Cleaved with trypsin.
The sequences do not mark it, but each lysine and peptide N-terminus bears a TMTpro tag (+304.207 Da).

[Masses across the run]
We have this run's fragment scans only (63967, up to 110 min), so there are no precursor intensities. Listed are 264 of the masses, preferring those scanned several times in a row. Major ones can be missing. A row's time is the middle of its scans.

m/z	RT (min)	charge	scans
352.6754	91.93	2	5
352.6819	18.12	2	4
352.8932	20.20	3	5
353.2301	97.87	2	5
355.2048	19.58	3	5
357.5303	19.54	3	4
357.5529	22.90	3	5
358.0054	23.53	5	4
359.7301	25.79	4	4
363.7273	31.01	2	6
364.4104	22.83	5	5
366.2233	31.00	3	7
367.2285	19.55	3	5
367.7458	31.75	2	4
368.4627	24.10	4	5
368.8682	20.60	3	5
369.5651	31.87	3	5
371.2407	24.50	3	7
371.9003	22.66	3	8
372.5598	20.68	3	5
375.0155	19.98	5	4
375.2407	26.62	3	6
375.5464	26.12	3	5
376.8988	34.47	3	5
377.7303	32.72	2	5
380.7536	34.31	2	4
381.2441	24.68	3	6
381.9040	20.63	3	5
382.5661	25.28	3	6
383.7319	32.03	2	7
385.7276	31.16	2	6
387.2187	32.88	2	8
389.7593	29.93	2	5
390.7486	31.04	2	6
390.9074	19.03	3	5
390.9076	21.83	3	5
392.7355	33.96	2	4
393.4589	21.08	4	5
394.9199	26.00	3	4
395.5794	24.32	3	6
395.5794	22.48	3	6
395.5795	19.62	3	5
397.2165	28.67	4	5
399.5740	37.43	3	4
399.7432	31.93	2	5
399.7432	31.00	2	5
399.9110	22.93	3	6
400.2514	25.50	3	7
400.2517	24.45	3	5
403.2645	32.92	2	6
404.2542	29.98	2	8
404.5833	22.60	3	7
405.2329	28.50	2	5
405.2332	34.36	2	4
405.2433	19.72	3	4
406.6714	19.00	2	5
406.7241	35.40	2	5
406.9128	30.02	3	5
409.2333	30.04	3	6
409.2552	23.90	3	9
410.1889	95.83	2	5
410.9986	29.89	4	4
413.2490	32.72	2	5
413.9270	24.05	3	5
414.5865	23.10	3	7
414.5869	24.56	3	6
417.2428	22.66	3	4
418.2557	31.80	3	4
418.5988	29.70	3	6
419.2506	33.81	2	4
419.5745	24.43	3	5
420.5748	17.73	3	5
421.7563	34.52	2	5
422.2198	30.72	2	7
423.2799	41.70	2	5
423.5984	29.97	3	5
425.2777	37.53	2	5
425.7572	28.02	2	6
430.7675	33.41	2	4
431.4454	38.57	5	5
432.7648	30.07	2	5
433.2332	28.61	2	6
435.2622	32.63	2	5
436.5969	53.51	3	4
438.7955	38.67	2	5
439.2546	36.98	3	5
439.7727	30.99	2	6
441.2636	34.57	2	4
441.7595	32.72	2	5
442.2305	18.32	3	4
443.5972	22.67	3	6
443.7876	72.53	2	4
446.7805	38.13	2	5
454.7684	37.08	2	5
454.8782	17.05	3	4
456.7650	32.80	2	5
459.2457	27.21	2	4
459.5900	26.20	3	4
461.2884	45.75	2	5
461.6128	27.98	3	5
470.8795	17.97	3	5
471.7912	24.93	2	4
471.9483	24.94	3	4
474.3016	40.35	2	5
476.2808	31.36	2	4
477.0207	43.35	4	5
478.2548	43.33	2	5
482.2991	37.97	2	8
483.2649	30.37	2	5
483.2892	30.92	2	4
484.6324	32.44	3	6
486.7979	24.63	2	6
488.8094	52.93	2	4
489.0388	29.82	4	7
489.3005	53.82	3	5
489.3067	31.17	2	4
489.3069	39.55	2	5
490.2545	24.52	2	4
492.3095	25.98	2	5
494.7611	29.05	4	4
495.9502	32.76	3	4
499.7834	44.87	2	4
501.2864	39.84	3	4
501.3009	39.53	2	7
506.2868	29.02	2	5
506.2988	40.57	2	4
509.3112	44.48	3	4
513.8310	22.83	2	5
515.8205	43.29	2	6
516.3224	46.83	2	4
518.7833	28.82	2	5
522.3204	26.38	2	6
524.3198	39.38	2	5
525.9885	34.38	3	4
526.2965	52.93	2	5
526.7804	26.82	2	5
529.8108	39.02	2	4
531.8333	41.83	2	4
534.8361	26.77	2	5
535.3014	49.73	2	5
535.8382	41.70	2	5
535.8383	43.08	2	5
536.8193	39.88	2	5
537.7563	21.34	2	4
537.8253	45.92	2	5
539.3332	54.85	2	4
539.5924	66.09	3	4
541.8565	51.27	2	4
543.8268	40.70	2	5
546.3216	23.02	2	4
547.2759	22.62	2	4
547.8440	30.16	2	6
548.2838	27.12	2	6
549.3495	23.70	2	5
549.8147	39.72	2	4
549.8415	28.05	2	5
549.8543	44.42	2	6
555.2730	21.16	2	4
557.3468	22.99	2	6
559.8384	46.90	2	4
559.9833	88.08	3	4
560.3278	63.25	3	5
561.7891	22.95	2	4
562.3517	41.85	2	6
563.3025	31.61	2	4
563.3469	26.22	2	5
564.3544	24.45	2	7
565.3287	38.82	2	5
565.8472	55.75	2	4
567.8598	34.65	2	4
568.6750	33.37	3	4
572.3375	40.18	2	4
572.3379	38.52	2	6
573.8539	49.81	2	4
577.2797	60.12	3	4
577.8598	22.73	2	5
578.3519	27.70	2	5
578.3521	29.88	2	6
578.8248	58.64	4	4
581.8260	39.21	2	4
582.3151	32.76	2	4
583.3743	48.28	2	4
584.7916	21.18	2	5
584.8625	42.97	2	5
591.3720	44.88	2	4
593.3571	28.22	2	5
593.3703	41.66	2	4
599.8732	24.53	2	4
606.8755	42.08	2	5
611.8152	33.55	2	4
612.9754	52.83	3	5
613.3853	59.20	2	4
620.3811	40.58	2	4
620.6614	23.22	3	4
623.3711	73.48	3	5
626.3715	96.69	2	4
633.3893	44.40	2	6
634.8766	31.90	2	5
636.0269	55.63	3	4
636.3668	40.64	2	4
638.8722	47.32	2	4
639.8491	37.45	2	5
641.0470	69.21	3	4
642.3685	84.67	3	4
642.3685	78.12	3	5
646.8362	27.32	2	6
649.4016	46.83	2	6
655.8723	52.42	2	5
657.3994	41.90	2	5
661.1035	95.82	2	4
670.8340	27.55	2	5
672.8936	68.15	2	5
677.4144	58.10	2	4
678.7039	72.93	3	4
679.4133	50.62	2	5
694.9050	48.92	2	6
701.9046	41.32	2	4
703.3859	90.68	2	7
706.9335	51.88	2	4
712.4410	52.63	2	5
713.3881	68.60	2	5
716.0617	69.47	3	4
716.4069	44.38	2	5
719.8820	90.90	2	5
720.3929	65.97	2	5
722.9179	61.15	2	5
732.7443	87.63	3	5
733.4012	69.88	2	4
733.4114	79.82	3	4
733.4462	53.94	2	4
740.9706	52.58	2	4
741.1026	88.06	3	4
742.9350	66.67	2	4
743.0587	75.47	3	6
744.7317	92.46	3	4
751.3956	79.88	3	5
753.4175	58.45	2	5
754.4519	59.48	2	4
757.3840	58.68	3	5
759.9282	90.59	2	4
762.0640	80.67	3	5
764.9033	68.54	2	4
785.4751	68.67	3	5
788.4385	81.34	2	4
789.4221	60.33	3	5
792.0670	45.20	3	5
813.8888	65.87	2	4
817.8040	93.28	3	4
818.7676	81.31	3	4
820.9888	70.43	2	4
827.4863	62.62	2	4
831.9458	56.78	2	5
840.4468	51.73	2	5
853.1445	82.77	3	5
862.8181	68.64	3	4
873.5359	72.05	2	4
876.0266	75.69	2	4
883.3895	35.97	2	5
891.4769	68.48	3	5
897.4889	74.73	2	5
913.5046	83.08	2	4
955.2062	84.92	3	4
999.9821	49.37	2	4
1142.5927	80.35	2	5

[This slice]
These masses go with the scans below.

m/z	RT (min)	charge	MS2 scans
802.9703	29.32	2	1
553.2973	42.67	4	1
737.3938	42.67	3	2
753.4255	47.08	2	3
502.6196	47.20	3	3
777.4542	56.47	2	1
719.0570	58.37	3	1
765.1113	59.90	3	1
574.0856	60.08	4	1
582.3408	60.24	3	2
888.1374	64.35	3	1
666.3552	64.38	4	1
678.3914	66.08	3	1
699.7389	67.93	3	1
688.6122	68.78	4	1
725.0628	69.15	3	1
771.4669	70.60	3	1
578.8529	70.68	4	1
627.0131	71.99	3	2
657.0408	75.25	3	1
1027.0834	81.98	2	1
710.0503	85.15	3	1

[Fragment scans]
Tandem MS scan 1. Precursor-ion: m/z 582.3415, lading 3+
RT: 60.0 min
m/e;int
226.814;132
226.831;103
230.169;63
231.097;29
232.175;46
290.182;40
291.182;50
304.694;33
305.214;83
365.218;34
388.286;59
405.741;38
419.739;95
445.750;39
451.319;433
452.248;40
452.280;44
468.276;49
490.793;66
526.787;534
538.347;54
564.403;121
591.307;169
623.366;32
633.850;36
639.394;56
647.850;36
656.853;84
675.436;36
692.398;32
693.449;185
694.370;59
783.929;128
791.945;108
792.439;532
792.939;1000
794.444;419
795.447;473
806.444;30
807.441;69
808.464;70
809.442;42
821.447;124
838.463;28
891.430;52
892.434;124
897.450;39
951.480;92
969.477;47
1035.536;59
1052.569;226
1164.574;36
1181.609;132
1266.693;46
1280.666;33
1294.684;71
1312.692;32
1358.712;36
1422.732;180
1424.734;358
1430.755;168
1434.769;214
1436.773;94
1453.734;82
Possible identities: {"FRTEVDELK": "99%"}
Peak annotations:
- 304.694: b2++
- 305.214: intact tag
- 419.739: b4++
- 451.319: y1
- 452.280: b1
- 526.787: b6++
- 564.403: y2
- 591.307: b7++
- 647.850: b8++
- 675.436: y3-H2O
- 692.398: b3-NH3
- 693.449: y3
- 808.464: y4
- 821.447: b4-NH3
- 838.463: b4
- 1035.536: b6-NH3
- 1052.569: b6
- 1164.574: b7-NH3
- 1181.609: b7
- 1266.693: a8
- 1294.684: b8

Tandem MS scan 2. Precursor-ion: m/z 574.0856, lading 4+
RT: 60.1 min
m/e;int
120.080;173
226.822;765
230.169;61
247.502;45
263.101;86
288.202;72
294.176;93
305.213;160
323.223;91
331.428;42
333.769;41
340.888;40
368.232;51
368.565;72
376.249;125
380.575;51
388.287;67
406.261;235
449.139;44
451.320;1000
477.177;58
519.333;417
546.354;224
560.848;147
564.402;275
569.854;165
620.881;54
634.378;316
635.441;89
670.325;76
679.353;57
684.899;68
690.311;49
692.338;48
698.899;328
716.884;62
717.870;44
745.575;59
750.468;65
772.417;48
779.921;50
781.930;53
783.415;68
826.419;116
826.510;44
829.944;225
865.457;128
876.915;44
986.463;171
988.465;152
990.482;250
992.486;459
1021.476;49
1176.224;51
Possible identities: {"AQTKTEEFDAIK": "99%"}
Peak annotations:
- 120.080: F immonium
- 263.101: internal FD
- 305.213: intact tag
- 376.249: b1
- 451.320: y1
- 519.333: b4++
- 560.848: b5-H2O++
- 564.402: y2
- 569.854: b5++
- 634.378: b6++
- 635.441: y3
- 698.899: b7++
- 750.468: y4
- 829.944: b9++
- 865.457: b10++

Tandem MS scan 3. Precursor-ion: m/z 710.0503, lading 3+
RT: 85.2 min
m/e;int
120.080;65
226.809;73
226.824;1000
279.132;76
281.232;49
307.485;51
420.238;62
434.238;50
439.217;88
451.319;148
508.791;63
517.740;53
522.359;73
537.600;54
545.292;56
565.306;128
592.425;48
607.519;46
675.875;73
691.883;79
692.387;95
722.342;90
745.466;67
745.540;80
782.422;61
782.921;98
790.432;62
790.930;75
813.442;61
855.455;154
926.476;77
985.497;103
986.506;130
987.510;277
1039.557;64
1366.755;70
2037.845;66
Possible identities: {"DEGRDVLLFVDNIYR": "99%"}
Peak annotations:
- 120.080: F immonium
- 420.238: b1
- 434.238: y3-NH3
- 439.217: b5++
- 545.292: b7++
- 565.306: y4
- 782.422: b11++
- 782.921: b11++ isotope
- 790.432: y13++
- 790.930: y13++ isotope
- 926.476: y7
- 1039.557: y8
- 1366.755: y11

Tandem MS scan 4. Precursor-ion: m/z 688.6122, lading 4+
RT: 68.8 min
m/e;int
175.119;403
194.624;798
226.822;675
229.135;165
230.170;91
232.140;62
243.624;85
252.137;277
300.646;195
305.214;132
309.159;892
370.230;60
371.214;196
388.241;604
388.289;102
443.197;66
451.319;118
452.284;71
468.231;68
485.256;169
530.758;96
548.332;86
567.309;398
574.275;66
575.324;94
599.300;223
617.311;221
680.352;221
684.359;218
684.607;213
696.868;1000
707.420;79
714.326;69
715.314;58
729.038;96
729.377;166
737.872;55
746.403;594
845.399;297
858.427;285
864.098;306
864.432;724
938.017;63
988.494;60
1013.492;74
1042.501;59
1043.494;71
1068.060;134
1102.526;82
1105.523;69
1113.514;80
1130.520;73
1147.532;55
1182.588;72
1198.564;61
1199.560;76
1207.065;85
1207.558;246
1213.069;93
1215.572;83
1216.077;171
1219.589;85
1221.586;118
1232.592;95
Possible identities: {"FDYDKDVISSLQDNN[+0.9840]GRR": "99%"}
Peak annotations:
- 175.119: y1
- 194.624: y3++
- 243.624: y4-NH3++
- 252.137: y4++
- 300.646: y5-NH3++
- 305.214: intact tag
- 309.159: y5++
- 370.230: y3-H2O
- 371.214: y3-NH3
- 388.241: y3
- 443.197: internal NN[+0.9840]GR
- 452.284: b1
- 485.256: y4-H2O
- 530.758: y9++
- 548.332: internal DK
- 567.309: b2
- 574.275: y10++
- 617.311: y5
- 680.352: y12++
- 684.359: p-NH3++++
- 684.607: p-NH3++++ isotope
- 696.868: b6++
- 714.326: y6-H2O
- 715.314: y6-NH3
- 729.038: y16+++
- 729.377: y16+++ isotope
- 737.872: y13++
- 746.403: b7++
- 845.399: b4
- 1042.501: y9-H2O
- 1043.494: y9-NH3
- 1068.060: b13++
- 1130.520: y10-NH3
- 1182.588: b15++

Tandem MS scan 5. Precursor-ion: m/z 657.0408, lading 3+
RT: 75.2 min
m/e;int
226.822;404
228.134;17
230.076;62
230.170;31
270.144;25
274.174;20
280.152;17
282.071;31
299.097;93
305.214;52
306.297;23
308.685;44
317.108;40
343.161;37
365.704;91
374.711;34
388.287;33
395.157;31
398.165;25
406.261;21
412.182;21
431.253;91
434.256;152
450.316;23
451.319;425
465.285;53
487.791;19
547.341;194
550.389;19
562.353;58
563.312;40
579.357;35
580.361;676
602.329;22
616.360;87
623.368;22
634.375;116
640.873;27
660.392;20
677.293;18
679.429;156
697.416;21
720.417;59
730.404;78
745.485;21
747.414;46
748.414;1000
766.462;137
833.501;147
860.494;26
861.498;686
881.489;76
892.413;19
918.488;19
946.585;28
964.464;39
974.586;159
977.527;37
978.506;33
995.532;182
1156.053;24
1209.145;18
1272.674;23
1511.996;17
Possible identities: {"EISNLINDSVEK": "99%"}
Peak annotations:
- 228.134: internal NL
- 230.076: internal ND
- 299.097: internal NDS-H2O
- 305.214: intact tag
- 317.108: internal NDS
- 343.161: internal IND
- 406.261: a1
- 434.256: b1
- 451.319: y1
- 547.341: b2
- 562.353: y2-H2O
- 580.361: y2
- 616.360: b3-H2O
- 634.375: b3
- 679.429: y3
- 720.417: a4
- 730.404: b4-H2O
- 748.414: b4
- 766.462: y4
- 833.501: a5
- 861.498: b5
- 881.489: y5
- 946.585: a6
- 974.586: b6
- 977.527: y6-H2O
- 978.506: y6-NH3
- 995.532: y6
- 1272.674: b9-H2O

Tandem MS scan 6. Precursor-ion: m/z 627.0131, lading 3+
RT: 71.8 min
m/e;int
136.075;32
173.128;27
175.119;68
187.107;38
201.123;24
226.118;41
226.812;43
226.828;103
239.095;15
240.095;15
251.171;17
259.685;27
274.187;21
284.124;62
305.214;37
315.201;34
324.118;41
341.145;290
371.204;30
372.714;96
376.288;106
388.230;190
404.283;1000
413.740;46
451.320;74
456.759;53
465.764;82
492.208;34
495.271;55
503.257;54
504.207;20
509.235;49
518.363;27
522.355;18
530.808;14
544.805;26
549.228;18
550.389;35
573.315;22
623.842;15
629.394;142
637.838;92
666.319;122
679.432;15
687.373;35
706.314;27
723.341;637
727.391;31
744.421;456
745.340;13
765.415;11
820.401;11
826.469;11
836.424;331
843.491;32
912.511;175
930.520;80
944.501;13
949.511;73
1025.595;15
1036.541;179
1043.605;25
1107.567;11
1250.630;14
Possible identities: {"VPQDVSLIGYDNVR": "99%"}
Peak annotations:
- 136.075: Y immonium
- 173.128: internal SL-CO
- 175.119: y1
- 187.107: internal VS
- 201.123: internal SL
- 226.118: internal PQ
- 274.187: y2
- 305.214: intact tag
- 341.145: internal PQD
- 371.204: y3-NH3
- 376.288: a1
- 388.230: y3
- 404.283: b1
- 492.208: internal YDNV
- 503.257: y4
- 629.394: b3
- 666.319: y5
- 706.314: y6-NH3
- 723.341: y6
- 727.391: b4-NH3
- 744.421: b4
- 826.469: b5-NH3
- 836.424: y7
- 843.491: b5
- 912.511: b6-H2O
- 930.520: b6
- 949.511: y8
- 1025.595: b7-H2O
- 1036.541: y9
- 1043.605: b7
- 1250.630: y11

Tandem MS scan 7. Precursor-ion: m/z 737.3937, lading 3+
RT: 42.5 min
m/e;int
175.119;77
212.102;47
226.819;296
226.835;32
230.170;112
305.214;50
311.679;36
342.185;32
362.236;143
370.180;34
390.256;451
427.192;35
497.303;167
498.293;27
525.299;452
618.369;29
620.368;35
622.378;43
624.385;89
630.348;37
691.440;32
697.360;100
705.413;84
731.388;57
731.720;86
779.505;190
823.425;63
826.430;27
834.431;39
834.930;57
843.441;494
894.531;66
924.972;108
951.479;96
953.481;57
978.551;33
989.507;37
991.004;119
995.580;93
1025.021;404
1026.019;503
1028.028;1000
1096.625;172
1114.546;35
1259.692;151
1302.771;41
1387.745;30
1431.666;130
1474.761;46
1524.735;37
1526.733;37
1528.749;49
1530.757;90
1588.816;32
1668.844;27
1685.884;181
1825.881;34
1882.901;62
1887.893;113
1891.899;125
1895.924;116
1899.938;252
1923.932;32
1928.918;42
Possible identities: {"GYPNSQYTTDATKR": "99%"}
Peak annotations:
- 175.119: y1
- 212.102: internal PN
- 305.214: intact tag
- 362.236: b1
- 390.256: y4++
- 427.192: internal PNSQ
- 497.303: a2
- 498.293: y6++
- 525.299: b2
- 630.348: y8++
- 691.440: y3-NH3
- 731.388: p-H2O+++
- 731.720: p-NH3+++
- 779.505: y4
- 823.425: b5
- 834.431: y12-H2O++
- 834.930: y12-NH3++
- 843.441: y12++
- 894.531: y5
- 924.972: y13++
- 951.479: b6
- 978.551: y6-NH3
- 995.580: y6
- 1096.625: y7
- 1114.546: b7
- 1259.692: y8
- 1387.745: y9
- 1431.666: b10
- 1588.816: y11
- 1668.844: y12-NH3
- 1685.884: y12

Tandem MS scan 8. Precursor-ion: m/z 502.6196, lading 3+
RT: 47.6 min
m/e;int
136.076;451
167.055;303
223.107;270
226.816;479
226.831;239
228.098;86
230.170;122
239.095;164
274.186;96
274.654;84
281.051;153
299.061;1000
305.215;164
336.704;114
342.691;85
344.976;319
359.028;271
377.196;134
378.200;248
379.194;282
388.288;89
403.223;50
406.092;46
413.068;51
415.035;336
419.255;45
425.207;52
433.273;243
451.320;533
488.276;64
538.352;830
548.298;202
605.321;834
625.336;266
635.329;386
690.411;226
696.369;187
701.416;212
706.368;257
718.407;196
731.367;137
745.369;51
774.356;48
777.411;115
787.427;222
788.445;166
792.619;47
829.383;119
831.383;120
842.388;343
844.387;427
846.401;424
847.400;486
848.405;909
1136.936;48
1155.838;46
Possible identities: {"QN[+0.9840]GISYSK": "99%"}
Peak annotations:
- 136.076: Y immonium
- 305.215: intact tag
- 433.273: b1
- 451.320: y1
- 538.352: y2
- 548.298: b2
- 605.321: b3
- 690.411: a4
- 701.416: y3
- 718.407: b4
- 787.427: b5-H2O
- 788.445: y4

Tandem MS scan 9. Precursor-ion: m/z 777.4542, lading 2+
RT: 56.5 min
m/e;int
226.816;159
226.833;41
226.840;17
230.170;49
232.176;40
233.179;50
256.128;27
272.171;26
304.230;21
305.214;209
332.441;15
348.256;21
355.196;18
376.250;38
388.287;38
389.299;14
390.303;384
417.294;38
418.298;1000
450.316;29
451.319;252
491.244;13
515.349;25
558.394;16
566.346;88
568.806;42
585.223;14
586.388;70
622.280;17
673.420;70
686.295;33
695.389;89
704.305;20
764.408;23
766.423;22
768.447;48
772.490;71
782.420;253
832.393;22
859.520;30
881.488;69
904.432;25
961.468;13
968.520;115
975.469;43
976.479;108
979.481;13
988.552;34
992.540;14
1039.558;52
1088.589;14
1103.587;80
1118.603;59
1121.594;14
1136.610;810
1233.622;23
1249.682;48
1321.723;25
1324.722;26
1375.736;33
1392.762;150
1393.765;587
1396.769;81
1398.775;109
Possible identities: {"LPASVSEDK": "99%"}
Peak annotations:
- 256.128: internal PAS
- 305.214: intact tag
- 355.196: internal PASV
- 390.303: a1
- 418.298: b1
- 451.319: y1
- 515.349: b2
- 558.394: a3
- 566.346: y2
- 568.806: y8++
- 586.388: b3
- 673.420: b4
- 695.389: y3
- 764.408: y4-H2O
- 768.447: p-H2O++
- 772.490: b5
- 782.420: y4
- 859.520: b6
- 881.488: y5
- 968.520: y6
- 1039.558: y7
- 1103.587: b8
- 1118.603: y8-H2O
- 1136.610: y8

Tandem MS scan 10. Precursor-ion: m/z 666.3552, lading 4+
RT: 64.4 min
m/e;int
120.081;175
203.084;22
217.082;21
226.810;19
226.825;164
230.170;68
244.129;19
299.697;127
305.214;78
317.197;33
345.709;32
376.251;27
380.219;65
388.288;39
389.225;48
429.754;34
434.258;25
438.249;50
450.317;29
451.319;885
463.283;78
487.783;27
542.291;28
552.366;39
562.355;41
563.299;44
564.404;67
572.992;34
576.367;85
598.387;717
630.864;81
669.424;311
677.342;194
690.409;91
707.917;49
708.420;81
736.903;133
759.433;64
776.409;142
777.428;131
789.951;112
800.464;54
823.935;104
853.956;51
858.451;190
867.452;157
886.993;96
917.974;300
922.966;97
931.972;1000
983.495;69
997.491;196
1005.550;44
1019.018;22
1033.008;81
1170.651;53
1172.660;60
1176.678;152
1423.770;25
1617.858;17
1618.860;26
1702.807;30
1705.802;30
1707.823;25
Possible identities: {"GTLNSVEVRPDSSSEMAFK": "99%"}
Peak annotations:
- 120.081: F immonium
- 203.084: internal MA
- 217.082: internal SE
- 299.697: y2++
- 305.214: intact tag
- 451.319: y1
- 463.283: b2
- 576.367: b3
- 598.387: y2
- 630.864: b9++
- 669.424: y3
- 690.409: b4
- 736.903: b11++
- 759.433: b5-H2O
- 800.464: y4
- 823.935: b13++
- 858.451: b14-H2O++
- 867.452: b14++
- 922.966: b15-H2O++
- 931.972: b15++
- 997.491: b16++
- 1005.550: b7
- 1033.008: b17++

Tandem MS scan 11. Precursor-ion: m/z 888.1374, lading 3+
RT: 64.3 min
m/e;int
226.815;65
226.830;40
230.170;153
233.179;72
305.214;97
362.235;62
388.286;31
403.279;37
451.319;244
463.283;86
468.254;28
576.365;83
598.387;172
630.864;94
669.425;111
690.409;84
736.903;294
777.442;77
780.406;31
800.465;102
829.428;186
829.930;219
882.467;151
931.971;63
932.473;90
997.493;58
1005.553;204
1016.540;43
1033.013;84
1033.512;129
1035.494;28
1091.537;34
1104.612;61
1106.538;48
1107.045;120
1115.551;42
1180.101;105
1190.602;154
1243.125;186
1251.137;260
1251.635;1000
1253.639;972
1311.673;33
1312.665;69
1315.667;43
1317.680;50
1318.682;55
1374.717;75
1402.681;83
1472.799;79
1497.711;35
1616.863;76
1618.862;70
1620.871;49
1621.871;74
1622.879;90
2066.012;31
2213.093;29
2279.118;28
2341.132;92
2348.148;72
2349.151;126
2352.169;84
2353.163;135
The same neutral mass as scan 10, in a different charge state and at about the same time. Recurring here: scan 10's b11++, b15++, b16++, b17++, y1, y2, y3 and y4.
Possible identities: {"GTLNSVEVRPDSSSEMAFK": "99%"}
Peak annotations:
- 305.214: intact tag
- 362.235: b1
- 451.319: y1
- 463.283: b2
- 468.254: internal VRPD
- 576.365: b3
- 598.387: y2
- 630.864: b9++
- 669.425: y3
- 690.409: b4
- 736.903: b11++
- 777.442: b5
- 800.465: y4
- 829.428: y12++
- 829.930: y12++ isotope
- 882.467: p-NH3+++
- 931.971: b15++
- 932.473: b15++ isotope
- 997.493: b16++
- 1005.553: b7
- 1016.540: y6
- 1033.013: b17++
- 1033.512: b17++ isotope
- 1104.612: b8
- 1106.538: b18++
- 1107.045: b18++ isotope
- 1190.602: y8
- 1402.681: y10
- 1472.799: b11

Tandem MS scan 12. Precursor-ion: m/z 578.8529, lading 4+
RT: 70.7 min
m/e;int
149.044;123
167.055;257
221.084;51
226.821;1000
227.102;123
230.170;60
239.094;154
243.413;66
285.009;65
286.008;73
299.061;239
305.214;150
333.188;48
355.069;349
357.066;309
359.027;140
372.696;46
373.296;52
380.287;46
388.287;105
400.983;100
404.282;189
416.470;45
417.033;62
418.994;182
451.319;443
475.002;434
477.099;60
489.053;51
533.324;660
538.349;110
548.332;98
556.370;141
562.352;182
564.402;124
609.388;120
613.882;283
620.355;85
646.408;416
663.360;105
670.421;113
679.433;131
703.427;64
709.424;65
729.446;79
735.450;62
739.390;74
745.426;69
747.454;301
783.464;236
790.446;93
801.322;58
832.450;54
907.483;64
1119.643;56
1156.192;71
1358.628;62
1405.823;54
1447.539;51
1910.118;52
Possible identities: {"VEITPEIDKDIK": "99%"}
Peak annotations:
- 305.214: intact tag
- 404.282: b1
- 451.319: y1
- 533.324: b2
- 556.370: y4++
- 564.402: y2
- 613.882: y5++
- 646.408: b3
- 663.360: internal DKD
- 670.421: y6++
- 679.433: y3
- 729.446: b4-H2O
- 747.454: b4
- 783.464: y8++

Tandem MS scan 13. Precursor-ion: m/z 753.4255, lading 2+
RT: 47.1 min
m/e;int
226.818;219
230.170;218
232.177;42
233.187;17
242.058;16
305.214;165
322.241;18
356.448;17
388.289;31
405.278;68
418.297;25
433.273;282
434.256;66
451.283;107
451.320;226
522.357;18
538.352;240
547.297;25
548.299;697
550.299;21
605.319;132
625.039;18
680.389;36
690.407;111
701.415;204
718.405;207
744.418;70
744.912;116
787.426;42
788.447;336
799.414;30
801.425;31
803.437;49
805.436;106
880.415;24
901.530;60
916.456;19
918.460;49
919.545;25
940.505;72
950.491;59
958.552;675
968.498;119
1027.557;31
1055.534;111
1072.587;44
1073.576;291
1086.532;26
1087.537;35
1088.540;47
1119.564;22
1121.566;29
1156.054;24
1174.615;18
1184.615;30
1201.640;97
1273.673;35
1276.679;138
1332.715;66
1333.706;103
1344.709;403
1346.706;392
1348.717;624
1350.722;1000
The same neutral mass as scan 8, at another charge. Shared peaks include scan 8's b1, b2, b3, b4, y1, y2, y3 and y4.
Possible identities: {"QN[+0.9840]GISYSK": "98%"}
Peak annotations:
- 305.214: intact tag
- 405.278: a1
- 433.273: b1
- 451.320: y1
- 538.352: y2
- 548.299: b2
- 605.319: b3
- 690.407: a4
- 701.415: y3
- 718.405: b4
- 744.418: p-H2O++
- 744.912: p-NH3++
- 787.426: b5-H2O
- 788.447: y4
- 805.436: b5
- 901.530: y5
- 940.505: a6
- 950.491: b6-H2O
- 958.552: y6
- 968.498: b6
- 1055.534: b7
- 1073.576: y7

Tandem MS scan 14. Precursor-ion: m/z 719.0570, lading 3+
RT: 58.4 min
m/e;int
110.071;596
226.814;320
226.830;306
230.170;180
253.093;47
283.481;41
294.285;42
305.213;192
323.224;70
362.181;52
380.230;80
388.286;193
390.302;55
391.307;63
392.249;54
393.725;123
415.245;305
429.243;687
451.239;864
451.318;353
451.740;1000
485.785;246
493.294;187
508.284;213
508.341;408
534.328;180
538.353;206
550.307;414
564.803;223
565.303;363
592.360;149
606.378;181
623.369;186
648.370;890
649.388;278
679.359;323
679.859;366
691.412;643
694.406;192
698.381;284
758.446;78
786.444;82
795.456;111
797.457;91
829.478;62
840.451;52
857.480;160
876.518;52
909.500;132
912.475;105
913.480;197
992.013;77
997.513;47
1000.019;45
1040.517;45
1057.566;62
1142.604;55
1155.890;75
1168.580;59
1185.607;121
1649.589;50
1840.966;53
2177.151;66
Possible identities: {"STLNHIEFNTADGK": "99%"}
Peak annotations:
- 110.071: H immonium
- 305.213: intact tag
- 392.249: b1
- 429.243: b5++
- 451.318: y1
- 485.785: b6++
- 493.294: b2
- 508.341: y2
- 550.307: b7++
- 606.378: b3
- 623.369: y3
- 694.406: y4
- 795.456: y5
- 840.451: b5-NH3
- 857.480: b5
- 909.500: y6
- 1168.580: y8-NH3
- 1185.607: y8

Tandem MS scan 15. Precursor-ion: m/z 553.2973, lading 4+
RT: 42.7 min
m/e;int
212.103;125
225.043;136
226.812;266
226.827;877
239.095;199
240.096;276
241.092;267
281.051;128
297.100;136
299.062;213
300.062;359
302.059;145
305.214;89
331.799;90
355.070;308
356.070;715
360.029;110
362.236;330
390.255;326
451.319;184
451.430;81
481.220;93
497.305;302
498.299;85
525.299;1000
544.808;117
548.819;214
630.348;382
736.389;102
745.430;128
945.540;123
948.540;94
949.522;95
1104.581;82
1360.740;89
Same neutral mass as scan 7, at another charge and at about the same time. The peaks in common include scan 7's b1, b2, y4++, y6++ and y8++.
Possible identities: {"GYPNSQYTTDATKR": "99%"}
Peak annotations:
- 305.214: intact tag
- 362.236: b1
- 390.255: y4++
- 497.305: a2
- 498.299: y6++
- 525.299: b2
- 548.819: y7++
- 630.348: y8++
- 736.389: b4

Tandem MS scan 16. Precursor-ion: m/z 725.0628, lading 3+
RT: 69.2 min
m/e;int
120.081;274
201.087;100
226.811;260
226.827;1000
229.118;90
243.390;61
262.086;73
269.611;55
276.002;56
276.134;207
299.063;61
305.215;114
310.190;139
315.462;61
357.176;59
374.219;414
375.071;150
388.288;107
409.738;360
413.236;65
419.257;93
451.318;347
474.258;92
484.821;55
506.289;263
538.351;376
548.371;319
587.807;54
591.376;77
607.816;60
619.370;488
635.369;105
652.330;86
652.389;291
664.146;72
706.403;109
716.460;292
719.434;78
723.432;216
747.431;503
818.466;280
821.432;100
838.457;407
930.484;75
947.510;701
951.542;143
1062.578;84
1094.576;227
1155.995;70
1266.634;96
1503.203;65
Possible identities: {"NSLQAEFQLDANSK": "99%"}
Peak annotations:
- 120.081: F immonium
- 201.087: internal AE
- 229.118: internal LD
- 276.134: internal FQ
- 305.215: intact tag
- 357.176: internal QLD
- 419.257: b1
- 451.318: y1
- 506.289: b2
- 538.351: y2
- 591.376: a3
- 619.370: b3
- 635.369: y3-NH3
- 652.389: y3
- 706.403: y4-NH3
- 719.434: a4
- 723.432: y4
- 747.431: b4
- 818.466: b5
- 821.432: y5-NH3
- 838.457: y5
- 930.484: b6-NH3
- 947.510: b6
- 951.542: y6
- 1062.578: y7-NH3
- 1094.576: b7

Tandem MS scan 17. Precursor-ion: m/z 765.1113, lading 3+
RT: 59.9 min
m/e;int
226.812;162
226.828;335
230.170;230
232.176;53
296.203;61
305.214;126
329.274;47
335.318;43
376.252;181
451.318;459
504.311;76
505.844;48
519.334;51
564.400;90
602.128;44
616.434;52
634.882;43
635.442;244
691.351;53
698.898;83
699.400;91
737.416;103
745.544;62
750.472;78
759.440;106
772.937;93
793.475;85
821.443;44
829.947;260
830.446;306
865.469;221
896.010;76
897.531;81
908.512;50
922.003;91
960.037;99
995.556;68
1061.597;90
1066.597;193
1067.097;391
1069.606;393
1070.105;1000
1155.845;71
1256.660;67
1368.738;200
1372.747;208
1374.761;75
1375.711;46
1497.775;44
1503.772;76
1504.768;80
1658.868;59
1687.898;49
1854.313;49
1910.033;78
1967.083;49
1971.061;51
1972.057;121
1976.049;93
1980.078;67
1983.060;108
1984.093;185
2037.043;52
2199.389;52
Same neutral mass as scan 2, at another charge and at about the same time. The peaks in common include that scan's b4++, b7++, b9++, b10++, y1, y2, y3 and y4.
Possible identities: {"AQTKTEEFDAIK": "99%"}
Peak annotations:
- 305.214: intact tag
- 376.252: b1
- 451.318: y1
- 504.311: b2
- 519.334: b4++
- 564.400: y2
- 635.442: y3
- 698.898: b7++
- 699.400: b7++ isotope
- 750.472: y4
- 759.440: p-NH3+++
- 821.443: b9-NH3++
- 829.947: b9++
- 830.446: b9++ isotope
- 865.469: b10++
- 897.531: y5
- 922.003: b11++
- 1256.660: y8
- 1658.868: b9

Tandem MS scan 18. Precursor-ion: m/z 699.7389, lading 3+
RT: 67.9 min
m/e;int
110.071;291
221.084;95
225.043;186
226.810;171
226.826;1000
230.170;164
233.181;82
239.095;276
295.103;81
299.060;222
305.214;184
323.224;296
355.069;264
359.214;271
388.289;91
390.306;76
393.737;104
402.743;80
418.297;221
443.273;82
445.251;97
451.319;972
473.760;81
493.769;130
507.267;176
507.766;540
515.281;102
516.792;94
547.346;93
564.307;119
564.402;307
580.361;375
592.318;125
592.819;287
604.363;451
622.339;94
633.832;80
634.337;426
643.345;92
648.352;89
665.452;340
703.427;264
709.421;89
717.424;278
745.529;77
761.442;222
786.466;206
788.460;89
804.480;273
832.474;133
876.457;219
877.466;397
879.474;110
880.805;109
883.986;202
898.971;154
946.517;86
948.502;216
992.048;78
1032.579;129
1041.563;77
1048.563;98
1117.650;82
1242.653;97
Possible identities: {"LQ[+0.9840]VDAGGTATNVTLK": "99%"}
Peak annotations:
- 305.214: intact tag
- 390.306: a1
- 418.297: b1
- 451.319: y1
- 547.346: b2
- 564.402: y2
- 665.452: y3
- 761.442: b4
- 804.480: a5
- 832.474: b5
- 946.517: b7

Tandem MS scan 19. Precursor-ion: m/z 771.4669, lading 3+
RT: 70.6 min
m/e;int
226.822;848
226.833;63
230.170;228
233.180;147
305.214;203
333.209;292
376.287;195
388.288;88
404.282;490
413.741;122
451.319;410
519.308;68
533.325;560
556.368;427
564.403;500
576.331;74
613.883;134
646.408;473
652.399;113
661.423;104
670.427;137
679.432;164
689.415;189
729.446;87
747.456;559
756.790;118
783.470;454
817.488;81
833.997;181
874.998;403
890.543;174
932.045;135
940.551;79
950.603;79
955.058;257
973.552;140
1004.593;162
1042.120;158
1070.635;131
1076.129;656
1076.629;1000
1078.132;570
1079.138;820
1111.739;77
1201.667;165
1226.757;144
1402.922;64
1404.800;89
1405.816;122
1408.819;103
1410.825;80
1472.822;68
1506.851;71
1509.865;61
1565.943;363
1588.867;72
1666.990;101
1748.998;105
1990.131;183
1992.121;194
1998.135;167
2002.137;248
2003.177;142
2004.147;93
Same neutral mass as scan 12, in a different charge state and at about the same time. Shared peaks include that scan's b4, y1, y2, y3, y4++, y5++, y6++ and y8++.
Possible identities: {"VEITPEIDKDIK": "99%"}
Peak annotations:
- 305.214: intact tag
- 376.287: a1
- 404.282: b1
- 451.319: y1
- 533.325: b2
- 556.368: y4++
- 564.403: y2
- 613.883: y5++
- 646.408: b3
- 661.423: y3-H2O
- 670.427: y6++
- 679.432: y3
- 729.446: b4-H2O
- 747.456: b4
- 783.470: y8++
- 817.488: b9++
- 833.997: y9++
- 874.998: b10++
- 890.543: y10++
- 955.058: y11++
- 973.552: b6
- 1111.739: y4
- 1201.667: b8
- 1226.757: y5
- 1565.943: y8
- 1666.990: y9
- 1748.998: b10

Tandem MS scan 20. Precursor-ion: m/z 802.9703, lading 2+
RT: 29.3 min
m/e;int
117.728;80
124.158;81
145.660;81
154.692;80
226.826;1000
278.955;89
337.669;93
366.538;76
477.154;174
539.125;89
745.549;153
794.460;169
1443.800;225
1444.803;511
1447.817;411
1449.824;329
Possible identities: not identified

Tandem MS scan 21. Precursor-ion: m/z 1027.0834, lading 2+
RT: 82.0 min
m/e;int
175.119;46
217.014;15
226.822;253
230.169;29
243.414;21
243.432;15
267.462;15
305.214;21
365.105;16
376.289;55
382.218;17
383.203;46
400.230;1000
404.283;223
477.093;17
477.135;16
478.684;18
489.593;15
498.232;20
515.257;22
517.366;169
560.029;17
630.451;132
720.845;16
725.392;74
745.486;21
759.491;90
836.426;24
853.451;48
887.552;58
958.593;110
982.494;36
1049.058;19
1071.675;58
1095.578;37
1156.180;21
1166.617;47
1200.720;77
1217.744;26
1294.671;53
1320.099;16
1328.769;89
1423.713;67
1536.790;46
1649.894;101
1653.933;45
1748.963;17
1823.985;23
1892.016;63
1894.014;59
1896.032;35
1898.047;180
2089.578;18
Possible identities: {"VLIEQAIEQPLDPQR": "99%"}
Peak annotations:
- 175.119: y1
- 305.214: intact tag
- 376.289: a1
- 382.218: y3-H2O
- 383.203: y3-NH3
- 400.230: y3
- 404.283: b1
- 498.232: y4-NH3
- 515.257: y4
- 517.366: b2
- 630.451: b3
- 725.392: y6
- 759.491: b4
- 836.426: y7-NH3
- 853.451: y7
- 887.552: b5
- 958.593: b6
- 982.494: y8
- 1071.675: b7
- 1095.578: y9
- 1166.617: y10
- 1200.720: b8
- 1294.671: y11
- 1328.769: b9
- 1423.713: y12
- 1536.790: y13
- 1649.894: y14
- 1653.933: b12

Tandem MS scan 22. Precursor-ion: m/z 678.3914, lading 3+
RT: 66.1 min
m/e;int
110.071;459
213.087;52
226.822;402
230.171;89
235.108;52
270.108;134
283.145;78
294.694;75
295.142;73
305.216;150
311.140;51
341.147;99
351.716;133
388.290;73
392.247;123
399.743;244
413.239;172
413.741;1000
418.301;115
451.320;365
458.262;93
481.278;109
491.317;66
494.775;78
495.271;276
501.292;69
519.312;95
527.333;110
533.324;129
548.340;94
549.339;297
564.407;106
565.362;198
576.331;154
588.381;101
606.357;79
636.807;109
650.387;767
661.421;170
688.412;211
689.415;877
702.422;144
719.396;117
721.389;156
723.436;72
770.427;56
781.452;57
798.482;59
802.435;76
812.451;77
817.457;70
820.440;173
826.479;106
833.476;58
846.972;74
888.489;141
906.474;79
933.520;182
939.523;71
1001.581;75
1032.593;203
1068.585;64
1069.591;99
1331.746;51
Possible identities: {"LN[+0.9840]ADTLVIADHNK": "99%"}
Peak annotations:
- 110.071: H immonium
- 305.216: intact tag
- 351.716: y3++
- 418.301: b1
- 451.320: y1
- 501.292: y6++
- 533.324: b2
- 548.340: y2-NH3
- 565.362: y2
- 702.422: y3
- 719.396: b4
- 802.435: b5-H2O
- 817.457: y4
- 820.440: b5
- 888.489: y5
- 933.520: b6
- 1001.581: y6
- 1032.593: b7
- 1331.746: b10

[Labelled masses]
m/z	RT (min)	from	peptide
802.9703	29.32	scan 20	unassigned
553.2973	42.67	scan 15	GYPNSQYTTDATKR
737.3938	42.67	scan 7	GYPNSQYTTDATKR
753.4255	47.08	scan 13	QN[+0.9840]GISYSK
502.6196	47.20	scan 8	QN[+0.9840]GISYSK
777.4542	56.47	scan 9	LPASVSEDK
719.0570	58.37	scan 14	STLNHIEFNTADGK
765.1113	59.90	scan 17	AQTKTEEFDAIK
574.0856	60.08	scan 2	AQTKTEEFDAIK
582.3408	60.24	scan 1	FRTEVDELK
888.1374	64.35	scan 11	GTLNSVEVRPDSSSEMAFK
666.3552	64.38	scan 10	GTLNSVEVRPDSSSEMAFK
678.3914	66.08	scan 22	LN[+0.9840]ADTLVIADHNK
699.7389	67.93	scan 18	LQ[+0.9840]VDAGGTATNVTLK
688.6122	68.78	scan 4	FDYDKDVISSLQDNN[+0.9840]GRR
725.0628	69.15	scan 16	NSLQAEFQLDANSK
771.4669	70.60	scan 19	VEITPEIDKDIK
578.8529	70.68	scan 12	VEITPEIDKDIK
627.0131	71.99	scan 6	VPQDVSLIGYDNVR
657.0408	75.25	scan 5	EISNLINDSVEK
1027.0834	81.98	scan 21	VLIEQAIEQPLDPQR
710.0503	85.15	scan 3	DEGRDVLLFVDNIYR